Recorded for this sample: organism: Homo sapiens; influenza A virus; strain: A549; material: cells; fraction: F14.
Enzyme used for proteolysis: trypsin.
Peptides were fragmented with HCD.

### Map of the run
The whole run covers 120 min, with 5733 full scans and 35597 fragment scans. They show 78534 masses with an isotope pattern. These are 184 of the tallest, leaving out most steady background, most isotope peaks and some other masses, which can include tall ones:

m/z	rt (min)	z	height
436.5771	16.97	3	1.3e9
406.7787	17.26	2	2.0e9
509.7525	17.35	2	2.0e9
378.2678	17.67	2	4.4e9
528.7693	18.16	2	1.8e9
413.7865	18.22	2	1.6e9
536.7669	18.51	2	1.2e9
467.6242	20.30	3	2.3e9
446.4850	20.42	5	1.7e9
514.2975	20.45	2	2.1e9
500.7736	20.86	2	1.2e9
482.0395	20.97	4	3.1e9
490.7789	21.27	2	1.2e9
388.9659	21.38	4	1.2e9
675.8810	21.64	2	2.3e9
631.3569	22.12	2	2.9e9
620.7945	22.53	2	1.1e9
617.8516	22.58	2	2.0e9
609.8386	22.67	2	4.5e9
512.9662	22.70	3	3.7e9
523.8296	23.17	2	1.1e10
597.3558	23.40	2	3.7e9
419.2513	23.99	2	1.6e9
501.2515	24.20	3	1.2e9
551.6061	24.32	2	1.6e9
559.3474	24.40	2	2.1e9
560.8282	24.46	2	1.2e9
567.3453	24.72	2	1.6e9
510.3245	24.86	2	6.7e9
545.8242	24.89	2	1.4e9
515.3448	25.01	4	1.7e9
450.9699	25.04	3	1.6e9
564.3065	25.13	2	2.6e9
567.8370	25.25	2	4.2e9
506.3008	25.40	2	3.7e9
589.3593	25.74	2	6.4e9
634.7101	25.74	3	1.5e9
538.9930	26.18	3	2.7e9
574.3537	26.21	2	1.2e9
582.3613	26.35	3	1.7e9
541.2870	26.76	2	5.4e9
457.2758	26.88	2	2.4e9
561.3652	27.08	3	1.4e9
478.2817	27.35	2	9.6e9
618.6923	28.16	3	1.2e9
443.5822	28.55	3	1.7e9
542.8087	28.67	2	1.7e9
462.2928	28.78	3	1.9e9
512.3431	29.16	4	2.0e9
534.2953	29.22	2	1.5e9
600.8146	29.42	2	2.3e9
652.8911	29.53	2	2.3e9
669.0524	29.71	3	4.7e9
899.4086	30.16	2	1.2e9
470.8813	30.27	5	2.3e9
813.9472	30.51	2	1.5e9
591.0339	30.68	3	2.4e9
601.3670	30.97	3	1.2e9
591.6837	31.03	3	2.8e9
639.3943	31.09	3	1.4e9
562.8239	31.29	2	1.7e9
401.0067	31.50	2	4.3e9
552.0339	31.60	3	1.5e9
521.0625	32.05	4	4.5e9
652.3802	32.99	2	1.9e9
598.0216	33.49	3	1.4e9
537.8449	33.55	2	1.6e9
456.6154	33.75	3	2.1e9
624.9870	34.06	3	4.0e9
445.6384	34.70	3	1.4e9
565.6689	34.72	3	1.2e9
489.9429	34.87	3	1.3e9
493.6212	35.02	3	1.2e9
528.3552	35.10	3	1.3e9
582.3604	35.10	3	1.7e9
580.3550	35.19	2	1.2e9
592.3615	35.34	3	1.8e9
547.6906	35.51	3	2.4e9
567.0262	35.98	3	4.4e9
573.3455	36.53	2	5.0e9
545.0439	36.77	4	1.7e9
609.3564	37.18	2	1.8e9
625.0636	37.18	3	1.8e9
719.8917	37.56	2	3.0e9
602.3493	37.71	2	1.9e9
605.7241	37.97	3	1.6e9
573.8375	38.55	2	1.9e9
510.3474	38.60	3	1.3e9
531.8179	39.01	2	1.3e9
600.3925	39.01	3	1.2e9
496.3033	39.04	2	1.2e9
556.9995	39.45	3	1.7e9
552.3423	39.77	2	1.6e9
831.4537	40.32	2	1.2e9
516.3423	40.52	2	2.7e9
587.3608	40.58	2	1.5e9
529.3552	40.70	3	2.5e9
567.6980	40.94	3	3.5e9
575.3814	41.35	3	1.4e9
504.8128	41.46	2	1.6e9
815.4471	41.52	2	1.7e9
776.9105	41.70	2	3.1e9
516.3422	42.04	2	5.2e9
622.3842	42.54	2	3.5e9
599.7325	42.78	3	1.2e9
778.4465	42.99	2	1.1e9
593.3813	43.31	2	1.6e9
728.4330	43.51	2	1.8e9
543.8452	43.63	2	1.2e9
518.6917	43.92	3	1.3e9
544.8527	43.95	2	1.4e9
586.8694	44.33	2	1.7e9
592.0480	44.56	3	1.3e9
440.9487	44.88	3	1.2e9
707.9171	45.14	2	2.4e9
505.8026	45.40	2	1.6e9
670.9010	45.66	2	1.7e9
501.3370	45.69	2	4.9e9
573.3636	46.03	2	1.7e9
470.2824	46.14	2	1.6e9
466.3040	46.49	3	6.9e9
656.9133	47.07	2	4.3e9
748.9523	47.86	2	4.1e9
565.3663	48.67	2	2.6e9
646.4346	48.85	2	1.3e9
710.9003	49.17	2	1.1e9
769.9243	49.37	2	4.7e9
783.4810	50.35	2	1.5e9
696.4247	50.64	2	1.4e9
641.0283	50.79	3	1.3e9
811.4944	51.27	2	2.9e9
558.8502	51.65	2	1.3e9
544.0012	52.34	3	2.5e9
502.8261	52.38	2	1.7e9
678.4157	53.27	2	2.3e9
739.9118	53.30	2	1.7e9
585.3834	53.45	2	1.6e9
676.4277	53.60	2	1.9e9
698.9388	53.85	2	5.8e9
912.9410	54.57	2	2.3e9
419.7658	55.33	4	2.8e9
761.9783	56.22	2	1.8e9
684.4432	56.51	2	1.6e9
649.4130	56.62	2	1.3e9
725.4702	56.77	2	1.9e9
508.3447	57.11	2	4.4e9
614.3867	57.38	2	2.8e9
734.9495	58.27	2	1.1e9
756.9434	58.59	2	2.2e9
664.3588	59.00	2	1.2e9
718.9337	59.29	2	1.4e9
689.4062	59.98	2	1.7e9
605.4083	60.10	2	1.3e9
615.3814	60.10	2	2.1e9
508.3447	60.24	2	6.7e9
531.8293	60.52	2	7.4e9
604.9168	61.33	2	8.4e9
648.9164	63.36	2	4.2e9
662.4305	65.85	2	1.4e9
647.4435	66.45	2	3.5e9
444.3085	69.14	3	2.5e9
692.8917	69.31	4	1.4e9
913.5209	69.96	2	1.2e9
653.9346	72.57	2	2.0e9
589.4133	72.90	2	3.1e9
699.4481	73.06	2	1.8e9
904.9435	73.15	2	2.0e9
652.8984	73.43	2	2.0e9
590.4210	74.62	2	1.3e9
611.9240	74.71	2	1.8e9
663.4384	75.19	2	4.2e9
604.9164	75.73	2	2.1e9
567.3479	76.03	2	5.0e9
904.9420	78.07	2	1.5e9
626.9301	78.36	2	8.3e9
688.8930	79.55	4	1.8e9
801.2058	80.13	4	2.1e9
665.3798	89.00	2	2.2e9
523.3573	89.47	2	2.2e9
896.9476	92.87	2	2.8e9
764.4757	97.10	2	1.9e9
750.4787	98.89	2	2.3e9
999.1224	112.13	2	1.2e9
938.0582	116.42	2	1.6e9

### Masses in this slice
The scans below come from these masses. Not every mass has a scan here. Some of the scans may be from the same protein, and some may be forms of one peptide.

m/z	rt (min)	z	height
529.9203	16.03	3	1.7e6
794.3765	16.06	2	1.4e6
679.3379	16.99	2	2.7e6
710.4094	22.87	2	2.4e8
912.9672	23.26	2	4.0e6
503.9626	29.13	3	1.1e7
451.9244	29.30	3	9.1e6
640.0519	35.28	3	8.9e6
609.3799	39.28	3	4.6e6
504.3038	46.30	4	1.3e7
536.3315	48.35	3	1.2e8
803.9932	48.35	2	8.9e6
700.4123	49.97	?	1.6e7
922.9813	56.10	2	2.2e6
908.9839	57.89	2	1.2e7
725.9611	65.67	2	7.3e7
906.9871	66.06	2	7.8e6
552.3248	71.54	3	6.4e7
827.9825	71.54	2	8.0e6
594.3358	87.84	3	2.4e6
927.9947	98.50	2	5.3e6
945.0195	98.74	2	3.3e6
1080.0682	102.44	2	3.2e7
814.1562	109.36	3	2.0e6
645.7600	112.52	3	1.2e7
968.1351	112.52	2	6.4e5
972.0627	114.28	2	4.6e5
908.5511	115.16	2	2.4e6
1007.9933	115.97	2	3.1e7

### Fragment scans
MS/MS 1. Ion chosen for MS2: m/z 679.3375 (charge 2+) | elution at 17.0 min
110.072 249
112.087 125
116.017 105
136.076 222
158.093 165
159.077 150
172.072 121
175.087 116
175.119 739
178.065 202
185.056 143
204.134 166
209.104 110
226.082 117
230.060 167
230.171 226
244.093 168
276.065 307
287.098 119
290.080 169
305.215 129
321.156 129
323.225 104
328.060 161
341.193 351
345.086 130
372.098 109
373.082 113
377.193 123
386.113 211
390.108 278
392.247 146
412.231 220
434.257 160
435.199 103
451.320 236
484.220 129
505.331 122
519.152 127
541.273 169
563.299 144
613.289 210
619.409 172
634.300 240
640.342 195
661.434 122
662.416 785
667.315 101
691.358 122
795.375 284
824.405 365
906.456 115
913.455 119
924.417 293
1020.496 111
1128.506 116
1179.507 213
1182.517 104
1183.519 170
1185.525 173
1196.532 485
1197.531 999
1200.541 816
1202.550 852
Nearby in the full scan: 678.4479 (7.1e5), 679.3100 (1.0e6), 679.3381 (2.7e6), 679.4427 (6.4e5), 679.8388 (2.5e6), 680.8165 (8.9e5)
Peaks accounted for:
- immonium R-NH3, 112.087
- immonium Y, 136.076
- y1-NH3, 158.093
- y1, 175.119
- intact tag, 305.215
- y2-NH3, 321.156
- b1, 434.257
- y3-NH3, 435.199
- b2, 563.299
- y6, 667.315
- b3, 691.358
- y7, 795.375
- b6, 906.456
- y8, 924.417
- b7, 1020.496
Peptide: [+304.2071]-EEQSAGNYR
Chance of being right: 99%
Other contenders: none

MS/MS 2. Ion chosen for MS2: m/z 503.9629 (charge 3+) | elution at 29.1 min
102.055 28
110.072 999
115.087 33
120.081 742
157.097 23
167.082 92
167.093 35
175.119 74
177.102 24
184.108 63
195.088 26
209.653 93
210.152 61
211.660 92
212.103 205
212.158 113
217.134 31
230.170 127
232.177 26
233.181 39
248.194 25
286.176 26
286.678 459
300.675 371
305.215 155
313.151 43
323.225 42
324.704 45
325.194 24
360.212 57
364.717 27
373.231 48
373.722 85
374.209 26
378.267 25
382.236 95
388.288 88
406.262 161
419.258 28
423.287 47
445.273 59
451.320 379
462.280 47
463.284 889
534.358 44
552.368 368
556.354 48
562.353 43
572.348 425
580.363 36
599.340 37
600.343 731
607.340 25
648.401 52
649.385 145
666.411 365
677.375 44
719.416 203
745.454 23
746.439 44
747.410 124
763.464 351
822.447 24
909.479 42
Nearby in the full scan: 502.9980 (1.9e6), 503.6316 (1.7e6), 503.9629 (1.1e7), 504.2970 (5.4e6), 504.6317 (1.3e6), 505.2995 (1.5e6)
Peaks accounted for:
- immonium H, 110.072
- immonium F, 120.081
- int(GH-CO), 167.093
- int(PN-CO), 184.108
- int(GH), 195.088
- int(PN), 212.103
- b3^2, 300.675
- intact tag, 305.215
- int(PNT), 313.151
- y3-H2O^2, 324.704
- y3-NH3^2, 325.194
- y4-H2O^2, 373.231
- y4-NH3^2, 373.722
- b4^2, 374.209
- a1, 378.267
- y4^2, 382.236
- b1, 406.262
- b2-H2O, 445.273
- y1, 451.320
- b2, 463.284
- y2-H2O, 534.358
- y2, 552.368
- a3, 572.348
- b3, 600.343
- y3-H2O, 648.401
- y3-NH3, 649.385
- y3, 666.411
- a4, 719.416
- y4-H2O, 745.454
- y4-NH3, 746.439
- b4, 747.410
- y4, 763.464
Peptide: [+304.2071]-TGHFPNTK[+304.2071]
Chance of being right: 99%
Other contenders: none

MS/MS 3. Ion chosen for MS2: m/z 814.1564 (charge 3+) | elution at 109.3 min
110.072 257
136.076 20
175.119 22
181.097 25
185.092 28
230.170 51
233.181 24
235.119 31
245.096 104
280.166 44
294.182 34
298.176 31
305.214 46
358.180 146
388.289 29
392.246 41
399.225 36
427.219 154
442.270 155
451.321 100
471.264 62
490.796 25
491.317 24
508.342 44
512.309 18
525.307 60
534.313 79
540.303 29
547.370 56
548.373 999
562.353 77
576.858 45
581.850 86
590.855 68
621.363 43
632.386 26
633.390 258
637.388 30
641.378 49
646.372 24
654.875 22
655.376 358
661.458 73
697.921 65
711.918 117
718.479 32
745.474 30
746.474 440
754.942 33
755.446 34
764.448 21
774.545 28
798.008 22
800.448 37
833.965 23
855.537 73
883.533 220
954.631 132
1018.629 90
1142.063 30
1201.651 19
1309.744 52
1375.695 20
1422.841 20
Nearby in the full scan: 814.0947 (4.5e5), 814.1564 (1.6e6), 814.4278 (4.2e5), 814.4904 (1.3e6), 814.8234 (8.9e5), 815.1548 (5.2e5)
Peaks accounted for:
- immonium H, 110.072
- int(PS), 185.092
- int(HP), 235.119
- int(PM[+15.9949]), 245.096
- int(PSL-H2O), 280.166
- int(PSL), 298.176
- intact tag, 305.214
- int(IPM[+15.9949]), 358.180
- b1, 392.246
- int(PSLE), 427.219
- b6^2, 442.270
- y1, 451.321
- int(IPM[+15.9949]L), 471.264
- b7^2, 490.796
- b2, 491.317
- b8-H2O^2, 525.307
- b8^2, 534.313
- int(PSLEI), 540.303
- y2, 548.373
- b3, 562.353
- b9-H2O^2, 581.850
- b9^2, 590.855
- b4, 633.390
- b10-H2O^2, 646.372
- b10^2, 655.376
- y3, 661.458
- b11^2, 711.918
- a5, 718.479
- b5, 746.474
- y4, 774.545
- b13^2, 833.965
- a6, 855.537
- b6, 883.533
- y6-CH4SO, 954.631
- y6, 1018.629
- b10, 1309.744
- b11, 1422.841
Peptide: [+304.2071]-SVAAIHPSLEIPM[+15.9949]LIPK[+304.2071]
Chance of being right: 99%
Other contenders: none

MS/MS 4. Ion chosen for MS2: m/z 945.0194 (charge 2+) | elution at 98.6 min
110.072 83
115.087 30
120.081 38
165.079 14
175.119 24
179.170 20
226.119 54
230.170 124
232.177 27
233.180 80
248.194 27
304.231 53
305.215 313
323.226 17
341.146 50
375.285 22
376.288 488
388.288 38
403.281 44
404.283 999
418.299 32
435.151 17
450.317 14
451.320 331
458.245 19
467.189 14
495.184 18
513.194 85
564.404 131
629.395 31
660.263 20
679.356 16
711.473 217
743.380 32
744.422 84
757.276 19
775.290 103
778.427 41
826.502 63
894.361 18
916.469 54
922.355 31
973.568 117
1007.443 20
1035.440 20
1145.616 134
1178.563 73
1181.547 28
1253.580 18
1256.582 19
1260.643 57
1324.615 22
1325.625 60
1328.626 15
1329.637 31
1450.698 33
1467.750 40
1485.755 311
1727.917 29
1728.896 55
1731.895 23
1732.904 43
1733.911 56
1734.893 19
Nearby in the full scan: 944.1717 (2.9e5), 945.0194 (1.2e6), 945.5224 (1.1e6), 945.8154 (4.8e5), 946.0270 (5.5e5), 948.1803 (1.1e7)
Peaks accounted for:
- immonium F, 120.081
- int(PQ), 226.119
- intact tag, 305.215
- int(PQD), 341.146
- a1, 376.288
- b1, 404.283
- int(DGDF), 435.151
- y1, 451.320
- int(PQDGD), 513.194
- y2, 564.404
- b3, 629.395
- int(PQDGDF), 660.263
- y3, 711.473
- y10^2, 743.380
- b4, 744.422
- y4, 826.502
- b6, 916.469
- y5, 973.568
- y7, 1145.616
- b8, 1178.563
- y8, 1260.643
- b9, 1325.625
- y10-H2O, 1467.750
- y10, 1485.755
Peptide: [+304.2071]-VPQDGDFDFLK[+304.2071]
Chance of being right: 99%
Other contenders: none

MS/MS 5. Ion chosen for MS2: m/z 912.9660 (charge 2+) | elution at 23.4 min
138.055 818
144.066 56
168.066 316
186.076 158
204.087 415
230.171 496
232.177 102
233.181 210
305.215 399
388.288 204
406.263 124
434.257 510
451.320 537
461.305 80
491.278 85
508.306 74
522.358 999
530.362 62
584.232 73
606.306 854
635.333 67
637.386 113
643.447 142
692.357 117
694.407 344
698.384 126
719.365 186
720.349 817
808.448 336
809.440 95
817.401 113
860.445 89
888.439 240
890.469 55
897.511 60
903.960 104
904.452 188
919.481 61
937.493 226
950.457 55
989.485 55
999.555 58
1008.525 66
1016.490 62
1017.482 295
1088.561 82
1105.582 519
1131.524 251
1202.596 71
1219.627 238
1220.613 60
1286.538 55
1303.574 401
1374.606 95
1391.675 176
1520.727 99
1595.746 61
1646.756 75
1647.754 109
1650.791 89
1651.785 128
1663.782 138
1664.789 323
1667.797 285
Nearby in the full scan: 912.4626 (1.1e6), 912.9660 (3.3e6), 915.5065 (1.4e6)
Peaks accounted for:
- intact tag, 305.215
- a1, 406.263
- b1, 434.257
- y1, 451.320
- b2, 491.278
- y2, 522.358
- int(PAENGD), 584.232
- b3, 606.306
- y3, 637.386
- a4, 692.357
- y4, 694.407
- b4, 720.349
- y5, 808.448
- b5, 817.401
- a6, 860.445
- b6, 888.439
- parent-H2O^2, 903.960
- parent-NH3^2, 904.452
- y6-H2O, 919.481
- y6, 937.493
- a7, 989.485
- y7, 1008.525
- b7, 1017.482
- y8-NH3, 1088.561
- y8, 1105.582
- b8, 1131.524
- y9-NH3, 1202.596
- y9, 1219.627
- b10-NH3, 1286.538
- b10, 1303.574
- b11, 1374.606
- y11, 1391.675
Peptide: [+304.2071]-EGN[+0.9840]NPAENGDAK[+304.2071]
Chance of being right: 98%
Other contenders: none

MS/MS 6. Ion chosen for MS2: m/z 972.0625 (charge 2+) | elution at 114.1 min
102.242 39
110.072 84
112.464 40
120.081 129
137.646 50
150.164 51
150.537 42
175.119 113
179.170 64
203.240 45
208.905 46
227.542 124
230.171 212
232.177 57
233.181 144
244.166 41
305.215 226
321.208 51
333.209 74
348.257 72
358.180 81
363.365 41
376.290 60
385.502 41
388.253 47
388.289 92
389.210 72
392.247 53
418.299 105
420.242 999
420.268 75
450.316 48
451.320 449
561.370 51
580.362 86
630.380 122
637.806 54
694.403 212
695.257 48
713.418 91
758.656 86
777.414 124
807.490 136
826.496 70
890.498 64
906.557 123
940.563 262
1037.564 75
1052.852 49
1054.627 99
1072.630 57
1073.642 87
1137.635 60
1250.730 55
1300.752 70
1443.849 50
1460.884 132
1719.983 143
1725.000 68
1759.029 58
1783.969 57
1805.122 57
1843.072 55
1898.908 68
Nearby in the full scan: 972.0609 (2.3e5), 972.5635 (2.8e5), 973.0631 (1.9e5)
Peaks accounted for:
- immonium F, 120.081
- intact tag, 305.215
- int(PLM[+15.9949]), 358.180
- a1, 392.247
- b1, 420.242
- y1, 451.320
- y2, 580.362
- b3, 630.380
- y3, 694.403
- b4-CH4SO, 713.418
- b4, 777.414
- y4, 807.490
- b5-CH4SO, 826.496
- b5, 890.498
- y5, 906.557
- b6, 1037.564
- b7-CH4SO, 1072.630
Peptide: [+304.2071]-DPLM[+15.9949]IFVLNEK[+304.2071]
Chance of being right: 99%
Other contenders: none

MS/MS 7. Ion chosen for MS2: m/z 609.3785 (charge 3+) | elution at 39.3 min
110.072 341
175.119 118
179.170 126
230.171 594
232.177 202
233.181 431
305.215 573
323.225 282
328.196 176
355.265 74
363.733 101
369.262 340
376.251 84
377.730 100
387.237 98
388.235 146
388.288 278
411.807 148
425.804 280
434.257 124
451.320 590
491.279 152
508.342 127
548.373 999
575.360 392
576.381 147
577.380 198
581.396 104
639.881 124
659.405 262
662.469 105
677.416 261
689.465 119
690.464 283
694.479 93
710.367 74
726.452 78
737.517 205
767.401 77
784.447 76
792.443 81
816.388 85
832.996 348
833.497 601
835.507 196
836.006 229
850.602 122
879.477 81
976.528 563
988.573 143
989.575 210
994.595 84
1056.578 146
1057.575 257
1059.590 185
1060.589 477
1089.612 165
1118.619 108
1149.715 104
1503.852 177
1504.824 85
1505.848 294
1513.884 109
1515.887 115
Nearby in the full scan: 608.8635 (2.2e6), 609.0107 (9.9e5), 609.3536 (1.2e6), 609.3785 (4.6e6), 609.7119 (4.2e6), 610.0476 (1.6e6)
Peaks accounted for:
- intact tag, 305.215
- b1^2, 369.262
- b2^2, 425.804
- y1, 451.320
- y2, 548.373
- b5^2, 575.360
- b6^2, 639.881
- y3-H2O, 659.405
- y3, 677.416
- b1, 737.517
- y4, 792.443
- b2, 850.602
- y5, 879.477
- y6, 976.528
- y7, 1089.612
- b5, 1149.715
Peptide: [+304.2071]-K[+304.2071]LPSDEPK[+304.2071]
Chance of being right: 99%
Other contenders: none

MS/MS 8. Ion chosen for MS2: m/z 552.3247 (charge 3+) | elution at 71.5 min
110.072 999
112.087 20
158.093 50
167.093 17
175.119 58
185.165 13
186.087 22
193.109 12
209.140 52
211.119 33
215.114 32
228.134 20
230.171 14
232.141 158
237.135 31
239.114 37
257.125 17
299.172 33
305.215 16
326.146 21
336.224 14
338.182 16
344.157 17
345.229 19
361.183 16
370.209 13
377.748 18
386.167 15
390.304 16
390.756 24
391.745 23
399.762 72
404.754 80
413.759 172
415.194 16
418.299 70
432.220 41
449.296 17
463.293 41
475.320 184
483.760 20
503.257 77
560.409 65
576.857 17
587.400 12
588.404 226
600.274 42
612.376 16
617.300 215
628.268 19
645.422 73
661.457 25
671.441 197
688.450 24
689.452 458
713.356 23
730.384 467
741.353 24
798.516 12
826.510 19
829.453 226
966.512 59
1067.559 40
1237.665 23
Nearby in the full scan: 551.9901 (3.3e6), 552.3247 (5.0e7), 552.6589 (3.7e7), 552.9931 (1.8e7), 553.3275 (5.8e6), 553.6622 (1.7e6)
Peaks accounted for:
- immonium H, 110.072
- immonium R-NH3, 112.087
- y1-NH3, 158.093
- y1, 175.119
- int(NA), 186.087
- int(HV-CO), 209.140
- int(TH-CO), 211.119
- y2-NH3, 215.114
- int(LN), 228.134
- y2, 232.141
- int(HV), 237.135
- int(TH), 239.114
- int(NAA), 257.125
- int(LNA), 299.172
- intact tag, 305.215
- int(THV), 338.182
- y3-NH3, 344.157
- y3, 361.183
- int(LNAA), 370.209
- int(NAAE), 386.167
- a1, 390.304
- b5-H2O^2, 404.754
- b5^2, 413.759
- y4-NH3, 415.194
- b1, 418.299
- y4, 432.220
- b6^2, 463.293
- b2, 475.320
- y9^2, 483.760
- y5, 503.257
- a3, 560.409
- b8^2, 576.857
- b3, 588.404
- y6-NH3, 600.274
- b9^2, 612.376
- y6, 617.300
- a4, 661.457
- b4-H2O, 671.441
- b4, 689.452
- y7-NH3, 713.356
- y7, 730.384
- a5, 798.516
- b5, 826.510
- y8, 829.453
- y9, 966.512
- y10, 1067.559
- y12, 1237.665
Peptide: [+304.2071]-LGITHVLNAAEGR
Chance of being right: 99%
Other contenders: none

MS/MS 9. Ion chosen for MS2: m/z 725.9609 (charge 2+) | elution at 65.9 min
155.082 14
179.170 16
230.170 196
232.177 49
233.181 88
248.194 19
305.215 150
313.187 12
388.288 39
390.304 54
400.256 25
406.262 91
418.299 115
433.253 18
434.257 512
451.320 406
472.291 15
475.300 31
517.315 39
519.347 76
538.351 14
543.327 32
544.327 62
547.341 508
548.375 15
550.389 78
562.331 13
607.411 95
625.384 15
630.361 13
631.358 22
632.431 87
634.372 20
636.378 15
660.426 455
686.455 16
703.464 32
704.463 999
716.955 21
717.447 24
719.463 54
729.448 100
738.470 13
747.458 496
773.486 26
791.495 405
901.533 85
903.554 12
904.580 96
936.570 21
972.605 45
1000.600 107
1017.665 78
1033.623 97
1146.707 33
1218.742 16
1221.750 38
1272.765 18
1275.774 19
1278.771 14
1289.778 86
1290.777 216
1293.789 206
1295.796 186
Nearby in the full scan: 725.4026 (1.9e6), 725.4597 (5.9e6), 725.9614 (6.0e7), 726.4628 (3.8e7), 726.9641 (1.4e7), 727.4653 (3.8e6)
Peaks accounted for:
- int(PG), 155.082
- intact tag, 305.215
- a1, 406.262
- b1, 434.257
- y1, 451.320
- a2, 519.347
- b2, 547.341
- y2, 550.389
- y3, 607.411
- a3, 632.431
- b3, 660.426
- y4-H2O, 686.455
- y4, 704.463
- parent-H2O^2, 716.955
- parent-NH3^2, 717.447
- a4, 719.463
- b4-H2O, 729.448
- b4, 747.458
- y5-H2O, 773.486
- y5, 791.495
- b6, 901.533
- y6, 904.580
- a7, 972.605
- b7, 1000.600
- y7, 1017.665
Peptide: [+304.2071]-ELLSPGVK[+304.2071]
Chance of being right: 99%
Other contenders: none

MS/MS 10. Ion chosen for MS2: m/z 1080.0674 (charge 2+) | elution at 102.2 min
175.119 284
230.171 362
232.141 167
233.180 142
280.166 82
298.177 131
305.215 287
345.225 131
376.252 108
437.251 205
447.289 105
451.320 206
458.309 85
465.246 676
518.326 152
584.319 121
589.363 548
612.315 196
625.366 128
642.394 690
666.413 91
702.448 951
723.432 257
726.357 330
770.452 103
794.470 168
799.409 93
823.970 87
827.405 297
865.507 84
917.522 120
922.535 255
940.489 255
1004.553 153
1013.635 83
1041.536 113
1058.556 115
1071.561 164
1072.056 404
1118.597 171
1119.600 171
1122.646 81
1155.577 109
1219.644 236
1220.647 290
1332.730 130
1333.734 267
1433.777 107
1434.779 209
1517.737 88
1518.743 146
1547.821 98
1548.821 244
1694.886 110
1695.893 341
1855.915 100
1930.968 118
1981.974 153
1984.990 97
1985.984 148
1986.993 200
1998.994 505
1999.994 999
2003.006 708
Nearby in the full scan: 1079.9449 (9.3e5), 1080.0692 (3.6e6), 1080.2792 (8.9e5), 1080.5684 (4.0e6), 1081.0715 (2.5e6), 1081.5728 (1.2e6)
Peaks accounted for:
- y1, 175.119
- y2, 232.141
- int(PSL-H2O), 280.166
- int(PSL), 298.177
- intact tag, 305.215
- y3, 345.225
- a1, 437.251
- y4, 458.309
- b1, 465.246
- a2, 584.319
- b2, 612.315
- y6-NH3, 625.366
- y6, 642.394
- b3, 726.357
- y7, 770.452
- a4, 799.409
- b4, 827.405
- y8, 917.522
- b5, 940.489
- y9, 1004.553
- b6, 1041.536
- parent-NH3^2, 1071.561
- parent-NH3^2 iso1, 1072.056
- y10, 1118.597
- y10 iso1, 1119.600
- b7, 1155.577
- y11, 1219.644
- y11 iso1, 1220.647
- y12, 1332.730
- y13, 1433.777
- b10, 1517.737
- b10 iso1, 1518.743
- y14, 1547.821
- y15, 1694.886
Peptide: [+304.2071]-C[+57.0215]FNTLTNSFQPSLLGR
Chance of being right: 99%
Other contenders: none

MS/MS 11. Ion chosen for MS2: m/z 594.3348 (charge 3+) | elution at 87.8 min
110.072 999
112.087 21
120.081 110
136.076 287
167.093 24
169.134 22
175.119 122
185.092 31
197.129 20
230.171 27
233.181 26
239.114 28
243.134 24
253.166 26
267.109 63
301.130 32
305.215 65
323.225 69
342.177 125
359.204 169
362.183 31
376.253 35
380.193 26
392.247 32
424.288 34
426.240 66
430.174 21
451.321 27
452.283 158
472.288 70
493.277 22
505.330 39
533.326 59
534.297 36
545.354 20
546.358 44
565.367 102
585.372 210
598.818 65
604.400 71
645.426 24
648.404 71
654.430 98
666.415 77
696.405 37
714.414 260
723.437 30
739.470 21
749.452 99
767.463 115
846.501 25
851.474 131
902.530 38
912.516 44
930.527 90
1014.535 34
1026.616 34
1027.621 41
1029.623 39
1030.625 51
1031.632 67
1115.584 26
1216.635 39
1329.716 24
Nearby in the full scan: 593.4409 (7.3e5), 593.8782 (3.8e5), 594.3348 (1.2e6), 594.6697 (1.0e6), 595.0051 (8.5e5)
Peaks accounted for:
- immonium H, 110.072
- immonium R-NH3, 112.087
- immonium F, 120.081
- immonium Y, 136.076
- y1, 175.119
- int(PS), 185.092
- int(HE-CO), 239.114
- int(EL), 243.134
- int(HE), 267.109
- int(YH), 301.130
- intact tag, 305.215
- y3-NH3, 342.177
- y3, 359.204
- int(HEL-H2O), 362.183
- int(HEL), 380.193
- a1, 424.288
- y7^2, 426.240
- int(YHE), 430.174
- b1, 452.283
- y4, 472.288
- int(HELI), 493.277
- b6^2, 534.297
- b2, 565.367
- y5, 585.372
- b7^2, 598.818
- b3-H2O, 648.404
- b3, 666.415
- y6-H2O, 696.405
- y6, 714.414
- a4, 739.470
- b4-H2O, 749.452
- b4, 767.463
- y7, 851.474
- a5, 902.530
- b5-H2O, 912.516
- b5, 930.527
- y8, 1014.535
- y9, 1115.584
- y10, 1216.635
- y11, 1329.716
Peptide: [+304.2071]-FLTTYHELIPSR
Chance of being right: 99%
Other contenders: none

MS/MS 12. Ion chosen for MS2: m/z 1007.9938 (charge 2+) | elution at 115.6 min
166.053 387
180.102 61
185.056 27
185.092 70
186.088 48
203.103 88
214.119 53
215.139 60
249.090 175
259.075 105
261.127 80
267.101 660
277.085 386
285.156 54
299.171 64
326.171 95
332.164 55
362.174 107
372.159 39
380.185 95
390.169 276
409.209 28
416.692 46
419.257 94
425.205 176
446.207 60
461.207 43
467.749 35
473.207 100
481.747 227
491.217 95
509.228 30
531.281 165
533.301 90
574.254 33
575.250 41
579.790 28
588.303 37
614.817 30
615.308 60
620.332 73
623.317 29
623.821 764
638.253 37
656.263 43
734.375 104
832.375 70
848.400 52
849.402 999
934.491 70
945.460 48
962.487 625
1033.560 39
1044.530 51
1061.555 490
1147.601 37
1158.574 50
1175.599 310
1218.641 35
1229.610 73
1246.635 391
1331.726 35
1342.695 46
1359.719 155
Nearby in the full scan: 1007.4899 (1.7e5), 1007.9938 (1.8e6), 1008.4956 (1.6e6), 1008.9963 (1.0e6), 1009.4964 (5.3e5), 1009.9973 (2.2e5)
Peaks accounted for:
- y1, 166.053
- int(NA), 186.088
- y2-CH4SO, 203.103
- int(VN), 214.119
- int(LT), 215.139
- y2-H2O, 249.090
- int(M[+15.9949]E-H2O), 259.075
- int(IM[+15.9949]), 261.127
- y2, 267.101
- int(M[+15.9949]E), 277.085
- int(VNA), 285.156
- int(NAI), 299.171
- int(AIM[+15.9949]), 332.164
- y3-H2O, 362.174
- int(IM[+15.9949]E-H2O), 372.159
- y3, 380.185
- int(IM[+15.9949]E), 390.169
- b1, 419.257
- int(NAIM[+15.9949]), 446.207
- int(AIM[+15.9949]E), 461.207
- y4-H2O, 491.217
- y4, 509.228
- b2, 533.301
- b3, 620.332
- y5-H2O, 638.253
- y5, 656.263
- b4, 734.375
- b5-NH3, 832.375
- b5, 849.402
- a6, 934.491
- b6-NH3, 945.460
- b6, 962.487
- a7, 1033.560
- b7-NH3, 1044.530
- b7, 1061.555
- a8, 1147.601
- b8-NH3, 1158.574
- b8, 1175.599
- a9, 1218.641
- b9-NH3, 1229.610
- b9, 1246.635
- a10, 1331.726
- b10-NH3, 1342.695
- b10, 1359.719
Peptide: [+304.2071]-NNSNDIVNAIM[+15.9949]ELTM[+15.9949]
Chance of being right: 99%
Other contenders: none

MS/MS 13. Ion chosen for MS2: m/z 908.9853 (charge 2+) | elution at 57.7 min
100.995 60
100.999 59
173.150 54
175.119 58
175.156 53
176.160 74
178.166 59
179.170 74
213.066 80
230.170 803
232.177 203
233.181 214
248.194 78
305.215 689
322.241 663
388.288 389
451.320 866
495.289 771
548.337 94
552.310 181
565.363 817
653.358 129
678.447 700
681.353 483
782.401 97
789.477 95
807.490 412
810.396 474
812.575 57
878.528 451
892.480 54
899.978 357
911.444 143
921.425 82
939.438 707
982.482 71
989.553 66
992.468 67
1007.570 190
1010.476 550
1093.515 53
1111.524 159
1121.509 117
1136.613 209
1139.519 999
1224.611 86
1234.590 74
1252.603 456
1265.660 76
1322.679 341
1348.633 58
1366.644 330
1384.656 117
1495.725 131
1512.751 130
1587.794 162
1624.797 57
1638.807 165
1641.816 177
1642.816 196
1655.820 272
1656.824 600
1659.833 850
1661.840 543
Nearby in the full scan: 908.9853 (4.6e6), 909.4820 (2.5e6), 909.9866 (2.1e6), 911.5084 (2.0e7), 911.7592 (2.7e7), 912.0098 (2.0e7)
Peaks accounted for:
- intact tag, 305.215
- y1, 451.320
- b1, 495.289
- y2-NH3, 548.337
- b2, 552.310
- y2, 565.363
- a3, 653.358
- y3, 678.447
- b3, 681.353
- a4, 782.401
- y4-H2O, 789.477
- y4, 807.490
- b4, 810.396
- y5, 878.528
- parent-H2O^2, 899.978
- a5, 911.444
- b5-H2O, 921.425
- b5, 939.438
- a6, 982.482
- y6-H2O, 989.553
- b6-H2O, 992.468
- y6, 1007.570
- b6, 1010.476
- a7, 1111.524
- b7-H2O, 1121.509
- y7, 1136.613
- b7, 1139.519
- a8, 1224.611
- b8-H2O, 1234.590
- b8, 1252.603
- y8, 1265.660
- y9, 1322.679
- b9-H2O, 1348.633
- b9, 1366.644
Peptide: [+304.2071]-W[+3.9949]GEEEAELNK[+304.2071]
Chance of being right: 90%
Other contenders: none

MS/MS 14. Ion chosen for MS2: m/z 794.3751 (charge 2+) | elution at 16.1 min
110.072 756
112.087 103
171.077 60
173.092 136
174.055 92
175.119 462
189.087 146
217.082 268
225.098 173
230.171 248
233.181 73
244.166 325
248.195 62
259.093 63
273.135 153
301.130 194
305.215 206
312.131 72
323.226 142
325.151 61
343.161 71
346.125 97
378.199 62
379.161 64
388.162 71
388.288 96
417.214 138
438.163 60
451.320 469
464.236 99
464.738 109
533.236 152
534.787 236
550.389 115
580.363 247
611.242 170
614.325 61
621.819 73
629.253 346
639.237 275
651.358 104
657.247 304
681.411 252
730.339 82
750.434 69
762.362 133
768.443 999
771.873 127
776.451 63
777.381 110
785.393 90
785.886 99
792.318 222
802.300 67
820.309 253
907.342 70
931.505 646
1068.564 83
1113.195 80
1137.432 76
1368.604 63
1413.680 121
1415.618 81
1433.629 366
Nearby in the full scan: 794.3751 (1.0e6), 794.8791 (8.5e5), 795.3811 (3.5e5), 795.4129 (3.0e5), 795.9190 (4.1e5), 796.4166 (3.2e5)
Peaks accounted for:
- immonium H, 110.072
- a2, 189.087
- b2, 217.082
- int(SH), 225.098
- int(EE), 259.093
- int(HY-CO), 273.135
- int(HY), 301.130
- intact tag, 305.215
- int(SSH), 312.131
- b3, 346.125
- int(SHY), 388.162
- y1, 451.320
- y6^2, 534.787
- y2, 580.363
- y8^2, 621.819
- a6, 629.253
- b6-H2O, 639.237
- b6, 657.247
- y3, 681.411
- y4-H2O, 750.434
- y4, 768.443
- a7, 792.318
- b7-H2O, 802.300
- b7, 820.309
- b8, 907.342
- y5, 931.505
- y6, 1068.564
- b10, 1137.432
Peptide: SEESSHYSTEK[+304.2071]
Chance of being right: 99%
Other contenders: none

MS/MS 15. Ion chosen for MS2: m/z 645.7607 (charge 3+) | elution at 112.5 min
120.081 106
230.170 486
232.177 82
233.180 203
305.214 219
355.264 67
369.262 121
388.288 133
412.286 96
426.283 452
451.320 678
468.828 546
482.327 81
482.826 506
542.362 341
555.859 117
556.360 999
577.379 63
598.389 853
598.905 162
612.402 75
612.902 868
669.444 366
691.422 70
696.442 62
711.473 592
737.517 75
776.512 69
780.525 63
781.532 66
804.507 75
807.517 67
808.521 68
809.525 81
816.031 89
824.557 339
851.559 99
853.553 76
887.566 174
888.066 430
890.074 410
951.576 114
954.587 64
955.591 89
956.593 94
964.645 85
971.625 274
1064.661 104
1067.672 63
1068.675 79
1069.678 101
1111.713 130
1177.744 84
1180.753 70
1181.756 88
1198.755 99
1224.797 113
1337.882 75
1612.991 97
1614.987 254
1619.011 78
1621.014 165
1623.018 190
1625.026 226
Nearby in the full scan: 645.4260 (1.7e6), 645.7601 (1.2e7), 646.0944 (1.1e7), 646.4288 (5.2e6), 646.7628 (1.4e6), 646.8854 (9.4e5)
Peaks accounted for:
- immonium F, 120.081
- intact tag, 305.214
- b1^2, 369.262
- b2^2, 426.283
- y1, 451.320
- b3^2, 482.826
- b4^2, 556.360
- y2, 598.389
- b5^2, 612.902
- b6^2, 669.444
- y3, 711.473
- b1, 737.517
- y4, 824.557
- b2, 851.559
- b3, 964.645
- y5, 971.625
- b4, 1111.713
- y7, 1198.755
- b5, 1224.797
- b6, 1337.882
Peptide: [+304.2071]-K[+304.2071]NIFLLFK[+304.2071]
Chance of being right: 99%
Other contenders: none

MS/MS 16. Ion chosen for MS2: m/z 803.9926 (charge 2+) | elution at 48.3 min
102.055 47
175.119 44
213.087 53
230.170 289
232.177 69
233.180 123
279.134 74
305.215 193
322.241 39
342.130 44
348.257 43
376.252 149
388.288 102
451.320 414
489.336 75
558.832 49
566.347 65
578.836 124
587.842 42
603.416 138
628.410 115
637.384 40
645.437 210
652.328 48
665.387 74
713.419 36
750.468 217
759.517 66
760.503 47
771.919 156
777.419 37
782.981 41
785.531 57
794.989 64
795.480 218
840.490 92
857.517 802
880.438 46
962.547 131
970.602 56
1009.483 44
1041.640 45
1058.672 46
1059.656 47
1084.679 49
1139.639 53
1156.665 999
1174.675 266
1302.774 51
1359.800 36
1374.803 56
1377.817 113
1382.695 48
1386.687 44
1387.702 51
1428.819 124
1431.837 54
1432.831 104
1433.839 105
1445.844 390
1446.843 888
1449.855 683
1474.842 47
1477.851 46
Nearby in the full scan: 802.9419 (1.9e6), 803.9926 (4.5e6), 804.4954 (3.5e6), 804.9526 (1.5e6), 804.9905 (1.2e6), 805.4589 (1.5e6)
Peaks accounted for:
- int(PD), 213.087
- intact tag, 305.215
- a1, 348.257
- b1, 376.252
- y1, 451.320
- b2, 489.336
- y2, 566.347
- b8^2, 578.836
- b3-NH3, 628.410
- y3, 637.384
- b3, 645.437
- y4, 750.468
- parent-H2O^2, 794.989
- parent-NH3^2, 795.480
- b5-NH3, 840.490
- b5, 857.517
- y6, 962.547
- b6, 970.602
- b7, 1041.640
- b8-NH3, 1139.639
- b8, 1156.665
Peptide: [+304.2071]-ALRPDLADK[+304.2071]
Chance of being right: 99%
Other contenders: none

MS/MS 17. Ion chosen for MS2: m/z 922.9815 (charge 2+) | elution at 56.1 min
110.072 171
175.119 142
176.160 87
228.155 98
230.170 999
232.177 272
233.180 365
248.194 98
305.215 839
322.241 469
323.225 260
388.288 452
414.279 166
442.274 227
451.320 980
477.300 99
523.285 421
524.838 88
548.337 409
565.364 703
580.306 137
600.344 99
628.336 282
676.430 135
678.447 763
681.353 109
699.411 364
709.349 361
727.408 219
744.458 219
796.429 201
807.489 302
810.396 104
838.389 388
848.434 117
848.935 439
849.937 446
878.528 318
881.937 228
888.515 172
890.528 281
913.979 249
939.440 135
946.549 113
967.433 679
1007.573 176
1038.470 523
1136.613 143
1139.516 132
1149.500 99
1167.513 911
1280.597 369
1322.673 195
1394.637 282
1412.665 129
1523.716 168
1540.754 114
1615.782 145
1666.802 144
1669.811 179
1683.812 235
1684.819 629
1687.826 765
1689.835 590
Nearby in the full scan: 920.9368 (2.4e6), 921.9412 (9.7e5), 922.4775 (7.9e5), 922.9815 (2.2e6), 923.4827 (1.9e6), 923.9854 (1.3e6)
Compared with scan 13, the neutral mass is about 27.99 Da heavier. Shared peaks include that scan's y1, y2, y3, y4, y5, y6, y7 and y9. Moved by the same mass: scan 13's b1 to 523.285, b2 to 580.306, b3 to 709.349, b4 to 838.389, b5 to 967.433.
Peaks accounted for:
- intact tag, 305.215
- y1, 451.320
- b1, 523.285
- y2-NH3, 548.337
- y2, 565.364
- b2, 580.306
- y3, 678.447
- a3, 681.353
- b3, 709.349
- y4, 807.489
- a4, 810.396
- b4, 838.389
- y5, 878.528
- parent-H2O^2, 913.979
- a5, 939.440
- b5, 967.433
- y6, 1007.573
- b6, 1038.470
- y7, 1136.613
- a7, 1139.516
- b7-H2O, 1149.500
- b7, 1167.513
- b8, 1280.597
- y9, 1322.673
- b9, 1394.637
Peptide: [+304.2071]-W[+31.9898]GEEEAELNK[+304.2071]
Chance of being right: 90%
Other contenders: none

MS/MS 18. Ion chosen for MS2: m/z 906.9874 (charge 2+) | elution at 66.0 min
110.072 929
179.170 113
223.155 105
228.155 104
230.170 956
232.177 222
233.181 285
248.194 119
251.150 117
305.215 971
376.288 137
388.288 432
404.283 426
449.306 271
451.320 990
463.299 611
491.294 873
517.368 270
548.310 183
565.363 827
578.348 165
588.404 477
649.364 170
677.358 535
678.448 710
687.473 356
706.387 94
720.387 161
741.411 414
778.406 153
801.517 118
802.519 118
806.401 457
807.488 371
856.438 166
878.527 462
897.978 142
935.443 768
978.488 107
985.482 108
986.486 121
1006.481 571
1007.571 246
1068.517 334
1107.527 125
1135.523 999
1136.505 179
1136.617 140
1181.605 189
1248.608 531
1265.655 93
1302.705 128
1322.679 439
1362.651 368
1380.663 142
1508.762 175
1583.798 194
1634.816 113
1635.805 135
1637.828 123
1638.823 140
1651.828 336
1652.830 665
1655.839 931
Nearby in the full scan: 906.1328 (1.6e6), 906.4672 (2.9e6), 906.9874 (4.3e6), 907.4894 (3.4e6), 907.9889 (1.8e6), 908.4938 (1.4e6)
Relative to scan 13, this peptide measures about 4.00 Da lighter. The peaks in common include scan 13's y2, y3, y4, y5, y6, y7, y8 and y9. Shifted by that mass: that scan's b1 to 491.294, b2 to 548.310, b3 to 677.358, b4 to 806.401, b5 to 935.443.
Peaks accounted for:
- intact tag, 305.215
- y1, 451.320
- a1, 463.299
- b1, 491.294
- b2, 548.310
- y2, 565.363
- a3, 649.364
- b3, 677.358
- y3, 678.448
- a4, 778.406
- b4, 806.401
- y4, 807.488
- y5, 878.527
- parent-H2O^2, 897.978
- b5, 935.443
- a6, 978.488
- b6, 1006.481
- y6, 1007.571
- a7, 1107.527
- b7, 1135.523
- y7, 1136.617
- b8, 1248.608
- y8, 1265.655
- y9, 1322.679
- b9, 1362.651
Peptide: [+304.2071]-WGEEEAELNK[+304.2071]
Chance of being right: 99%
Other contenders: none

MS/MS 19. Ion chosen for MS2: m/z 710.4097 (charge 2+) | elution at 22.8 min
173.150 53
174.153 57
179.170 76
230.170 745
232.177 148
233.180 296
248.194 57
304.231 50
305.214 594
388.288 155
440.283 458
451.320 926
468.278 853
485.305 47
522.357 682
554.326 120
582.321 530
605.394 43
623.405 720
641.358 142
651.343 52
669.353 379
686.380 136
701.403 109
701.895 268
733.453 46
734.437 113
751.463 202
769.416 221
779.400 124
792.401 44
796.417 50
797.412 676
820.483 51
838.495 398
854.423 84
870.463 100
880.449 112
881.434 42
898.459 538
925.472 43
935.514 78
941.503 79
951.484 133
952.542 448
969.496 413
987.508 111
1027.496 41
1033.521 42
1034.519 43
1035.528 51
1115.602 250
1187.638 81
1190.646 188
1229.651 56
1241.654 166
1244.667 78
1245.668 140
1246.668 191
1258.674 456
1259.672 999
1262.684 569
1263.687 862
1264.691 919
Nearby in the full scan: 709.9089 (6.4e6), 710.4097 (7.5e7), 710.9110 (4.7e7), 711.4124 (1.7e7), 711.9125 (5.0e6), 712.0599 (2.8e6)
Peaks accounted for:
- intact tag, 305.214
- a1, 440.283
- y1, 451.320
- b1, 468.278
- y2, 522.357
- a2, 554.326
- b2, 582.321
- y3-H2O, 605.394
- y3, 623.405
- a3, 641.358
- b3-H2O, 651.343
- b3, 669.353
- parent-H2O^2, 701.403
- parent-NH3^2, 701.895
- y4-H2O, 733.453
- y4-NH3, 734.437
- y4, 751.463
- a4, 769.416
- b4-H2O, 779.400
- b4, 797.412
- y5-H2O, 820.483
- y5, 838.495
- a5, 870.463
- b5-H2O, 880.449
- b5-NH3, 881.434
- b5, 898.459
- y6-NH3, 935.514
- a6, 941.503
- b6-H2O, 951.484
- y6, 952.542
- b6, 969.496
Peptide: [+304.2071]-YNSQTAK[+304.2071]
Chance of being right: 99%
Other contenders: none

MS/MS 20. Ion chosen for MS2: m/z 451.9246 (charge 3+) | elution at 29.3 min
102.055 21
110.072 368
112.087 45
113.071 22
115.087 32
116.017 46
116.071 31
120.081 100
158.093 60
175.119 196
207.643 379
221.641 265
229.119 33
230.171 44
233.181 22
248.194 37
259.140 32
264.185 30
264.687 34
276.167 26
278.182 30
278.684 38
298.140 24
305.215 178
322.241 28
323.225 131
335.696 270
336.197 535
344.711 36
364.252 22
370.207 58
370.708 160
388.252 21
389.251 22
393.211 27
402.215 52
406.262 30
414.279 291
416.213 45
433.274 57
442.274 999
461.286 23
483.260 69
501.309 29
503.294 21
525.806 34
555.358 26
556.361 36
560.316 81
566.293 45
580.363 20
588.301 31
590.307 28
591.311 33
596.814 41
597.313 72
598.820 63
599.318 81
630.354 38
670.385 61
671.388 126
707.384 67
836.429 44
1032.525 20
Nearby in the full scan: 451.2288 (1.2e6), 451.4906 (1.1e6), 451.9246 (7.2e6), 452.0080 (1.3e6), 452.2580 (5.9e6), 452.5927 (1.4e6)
Peaks accounted for:
- immonium E, 102.055
- immonium R-NH3, 112.087
- immonium F, 120.081
- y1-NH3, 158.093
- y1, 175.119
- y2-NH3, 259.140
- y2, 276.167
- intact tag, 305.215
- y3, 389.251
- b6^2, 483.260
- b2-NH3, 501.309
- y4, 503.294
- y5, 560.316
- b3-NH3, 630.354
- y6, 707.384
- y7, 836.429
Peptide: [+304.2071]-GREFGNLTR
Chance of being right: 90%
Other contenders: none

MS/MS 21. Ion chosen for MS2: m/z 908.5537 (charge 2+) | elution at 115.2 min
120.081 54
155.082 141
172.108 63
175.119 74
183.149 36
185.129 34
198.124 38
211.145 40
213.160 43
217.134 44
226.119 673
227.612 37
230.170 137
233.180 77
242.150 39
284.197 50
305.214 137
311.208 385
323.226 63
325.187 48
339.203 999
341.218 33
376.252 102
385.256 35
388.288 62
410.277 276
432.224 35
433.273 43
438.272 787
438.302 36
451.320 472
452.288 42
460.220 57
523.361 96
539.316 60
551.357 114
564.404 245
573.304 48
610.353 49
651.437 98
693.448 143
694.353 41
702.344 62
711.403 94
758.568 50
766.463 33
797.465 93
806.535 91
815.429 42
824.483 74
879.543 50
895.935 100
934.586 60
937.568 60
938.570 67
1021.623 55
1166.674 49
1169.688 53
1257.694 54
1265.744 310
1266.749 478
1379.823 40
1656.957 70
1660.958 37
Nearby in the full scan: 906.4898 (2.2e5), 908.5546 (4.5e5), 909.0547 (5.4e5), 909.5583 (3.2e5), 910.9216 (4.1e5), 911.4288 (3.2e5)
Peaks accounted for:
- intact tag, 305.214
- b1, 376.252
- y1, 451.320
- b2, 539.316
- y2, 564.404
- b3, 610.353
- y3, 651.437
- b4, 711.403
- y4, 766.463
- b5, 824.483
- y5, 879.543
- b6, 937.568
- b6 iso1, 938.570
Peptide: [+304.2071]-AYATLILDSIK[+304.2071]
Chance of being right: 90%
Other contenders: none

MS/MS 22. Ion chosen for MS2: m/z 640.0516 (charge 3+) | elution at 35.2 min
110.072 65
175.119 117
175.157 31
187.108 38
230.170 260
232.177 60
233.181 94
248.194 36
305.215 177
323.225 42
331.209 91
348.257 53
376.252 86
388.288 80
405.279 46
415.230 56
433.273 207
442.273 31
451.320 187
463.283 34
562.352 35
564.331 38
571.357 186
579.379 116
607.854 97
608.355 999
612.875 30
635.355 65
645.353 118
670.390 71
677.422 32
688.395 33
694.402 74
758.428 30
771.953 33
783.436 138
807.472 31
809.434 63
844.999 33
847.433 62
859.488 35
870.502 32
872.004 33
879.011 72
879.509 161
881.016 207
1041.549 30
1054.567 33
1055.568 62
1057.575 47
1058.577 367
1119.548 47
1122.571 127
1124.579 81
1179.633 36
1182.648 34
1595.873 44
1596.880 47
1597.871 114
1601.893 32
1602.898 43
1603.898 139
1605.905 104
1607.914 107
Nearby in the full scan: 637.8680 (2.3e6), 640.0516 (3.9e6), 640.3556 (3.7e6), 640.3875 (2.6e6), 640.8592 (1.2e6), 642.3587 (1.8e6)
Peaks accounted for:
- intact tag, 305.215
- a1, 348.257
- b1, 376.252
- y1, 451.320
- b2, 463.283
- y2-NH3, 562.352
- b3, 564.331
- y2, 579.379
- b6^2, 612.875
- b7^2, 670.390
- b4, 677.422
- y3, 694.402
- y8^2, 771.953
- y4, 809.434
Peptide: [+304.2071]-ASTLK[+304.2071]DDQK[+304.2071]
Chance of being right: 90%
Other contenders: none

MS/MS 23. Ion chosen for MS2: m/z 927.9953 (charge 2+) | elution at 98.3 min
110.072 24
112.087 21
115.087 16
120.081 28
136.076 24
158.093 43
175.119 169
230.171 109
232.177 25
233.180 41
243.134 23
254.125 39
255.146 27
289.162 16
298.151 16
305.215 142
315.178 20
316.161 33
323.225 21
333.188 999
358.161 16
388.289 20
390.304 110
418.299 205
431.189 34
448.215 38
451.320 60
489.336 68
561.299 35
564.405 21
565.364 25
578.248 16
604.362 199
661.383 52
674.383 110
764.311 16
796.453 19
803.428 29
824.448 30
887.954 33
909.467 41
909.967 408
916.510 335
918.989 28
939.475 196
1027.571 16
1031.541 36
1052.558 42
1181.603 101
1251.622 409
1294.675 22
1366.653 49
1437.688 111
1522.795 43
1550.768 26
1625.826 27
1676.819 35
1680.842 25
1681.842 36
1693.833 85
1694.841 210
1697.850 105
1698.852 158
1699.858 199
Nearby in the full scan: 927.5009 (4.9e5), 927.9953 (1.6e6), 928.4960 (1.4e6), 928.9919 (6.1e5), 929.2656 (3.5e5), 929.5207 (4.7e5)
Peaks accounted for:
- immonium R-NH3, 112.087
- immonium Y, 136.076
- y1-NH3, 158.093
- y1, 175.119
- int(LE), 243.134
- intact tag, 305.215
- y3-H2O, 315.178
- y3-NH3, 316.161
- y3, 333.188
- int(DLE), 358.161
- a1, 390.304
- b1, 418.299
- y4-NH3, 431.189
- y4, 448.215
- b2, 489.336
- y5, 561.299
- b3, 604.362
- b4, 661.383
- y6, 674.383
- a5, 796.453
- y7, 803.428
- b5, 824.448
- y8, 916.510
- parent-H2O^2, 918.989
- b6, 939.475
- y9, 1031.541
- b7, 1052.558
- b8, 1181.603
- y11, 1251.622
- b9, 1294.675
- y12, 1366.653
- y13, 1437.688
- b11, 1522.795
Peptide: [+304.2071]-LADGYDLEILDGTR
Chance of being right: 99%
Other contenders: none

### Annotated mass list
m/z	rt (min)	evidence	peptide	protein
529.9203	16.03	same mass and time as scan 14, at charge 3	SEESSHYSTEK[+304.2071]	ADAR
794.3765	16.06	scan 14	SEESSHYSTEK[+304.2071]	ADAR
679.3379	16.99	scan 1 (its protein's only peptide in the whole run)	[+304.2071]-EEQSAGNYR	WDR19 (rests on one peptide)
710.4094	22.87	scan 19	[+304.2071]-YNSQTAK[+304.2071]	ADAR
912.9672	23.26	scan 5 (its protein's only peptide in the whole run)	[+304.2071]-EGN[+0.9840]NPAENGDAK[+304.2071]	HMGN2 (rests on one peptide)
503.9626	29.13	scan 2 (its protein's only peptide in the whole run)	[+304.2071]-TGHFPNTK[+304.2071]	TMEM223 (rests on one peptide)
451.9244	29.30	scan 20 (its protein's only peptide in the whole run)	[+304.2071]-GREFGNLTR	UQCRQ (rests on one peptide)
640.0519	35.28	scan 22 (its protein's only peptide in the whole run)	[+304.2071]-ASTLK[+304.2071]DDQK[+304.2071]	TRAPPC11 (rests on one peptide)
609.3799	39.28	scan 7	[+304.2071]-K[+304.2071]LPSDEPK[+304.2071]	SACS
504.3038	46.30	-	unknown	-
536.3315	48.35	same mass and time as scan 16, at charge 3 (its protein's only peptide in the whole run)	[+304.2071]-ALRPDLADK[+304.2071]	NT5C (rests on one peptide)
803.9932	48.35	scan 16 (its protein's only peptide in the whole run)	[+304.2071]-ALRPDLADK[+304.2071]	NT5C (rests on one peptide)
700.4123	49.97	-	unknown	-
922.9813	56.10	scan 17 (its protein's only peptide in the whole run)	[+304.2071]-W[+31.9898]GEEEAELNK[+304.2071]	CARS1 (rests on one peptide)
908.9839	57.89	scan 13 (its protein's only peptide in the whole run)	[+304.2071]-W[+3.9949]GEEEAELNK[+304.2071]	CARS1 (rests on one peptide)
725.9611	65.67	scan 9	[+304.2071]-ELLSPGVK[+304.2071]	USP10
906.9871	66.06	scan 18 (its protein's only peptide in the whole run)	[+304.2071]-WGEEEAELNK[+304.2071]	CARS1 (rests on one peptide)
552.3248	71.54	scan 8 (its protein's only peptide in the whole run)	[+304.2071]-LGITHVLNAAEGR	DUSP3 (rests on one peptide)
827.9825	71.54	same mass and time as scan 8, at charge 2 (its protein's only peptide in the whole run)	[+304.2071]-LGITHVLNAAEGR	DUSP3 (rests on one peptide)
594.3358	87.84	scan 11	[+304.2071]-FLTTYHELIPSR	SACS
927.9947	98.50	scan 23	[+304.2071]-LADGYDLEILDGTR	ADAR
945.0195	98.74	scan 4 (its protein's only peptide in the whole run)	[+304.2071]-VPQDGDFDFLK[+304.2071]	STK3 (rests on one peptide)
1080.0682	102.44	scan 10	[+304.2071]-C[+57.0215]FNTLTNSFQPSLLGR	ADAR
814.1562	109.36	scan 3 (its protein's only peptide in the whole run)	[+304.2071]-SVAAIHPSLEIPM[+15.9949]LIPK[+304.2071]	PRPSAP2 (rests on one peptide)
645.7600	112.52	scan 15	[+304.2071]-K[+304.2071]NIFLLFK[+304.2071]	ADAR
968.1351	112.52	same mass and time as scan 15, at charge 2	[+304.2071]-K[+304.2071]NIFLLFK[+304.2071]	ADAR
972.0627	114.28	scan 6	[+304.2071]-DPLM[+15.9949]IFVLNEK[+304.2071]	SACS
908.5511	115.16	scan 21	[+304.2071]-AYATLILDSIK[+304.2071]	SACS
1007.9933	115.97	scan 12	[+304.2071]-NNSNDIVNAIM[+15.9949]ELTM[+15.9949]	NACA

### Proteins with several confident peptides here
- Scans 6, 7, 11 and 21: 4 peptides of Sacsin (SACS, Q9NZJ4). These scans cover residues 504-514, 1748-1755, 2074-2084 and 3173-3184 of its 4579 residues.
- Scans 10, 14, 15, 19 and 23: 5 peptides of Double-stranded RNA-specific adenosine deaminase (ADAR, P55265). These scans cover residues 581-591, 851-866, 930-936, 1130-1143 and 1159-1166 of its 1226 residues.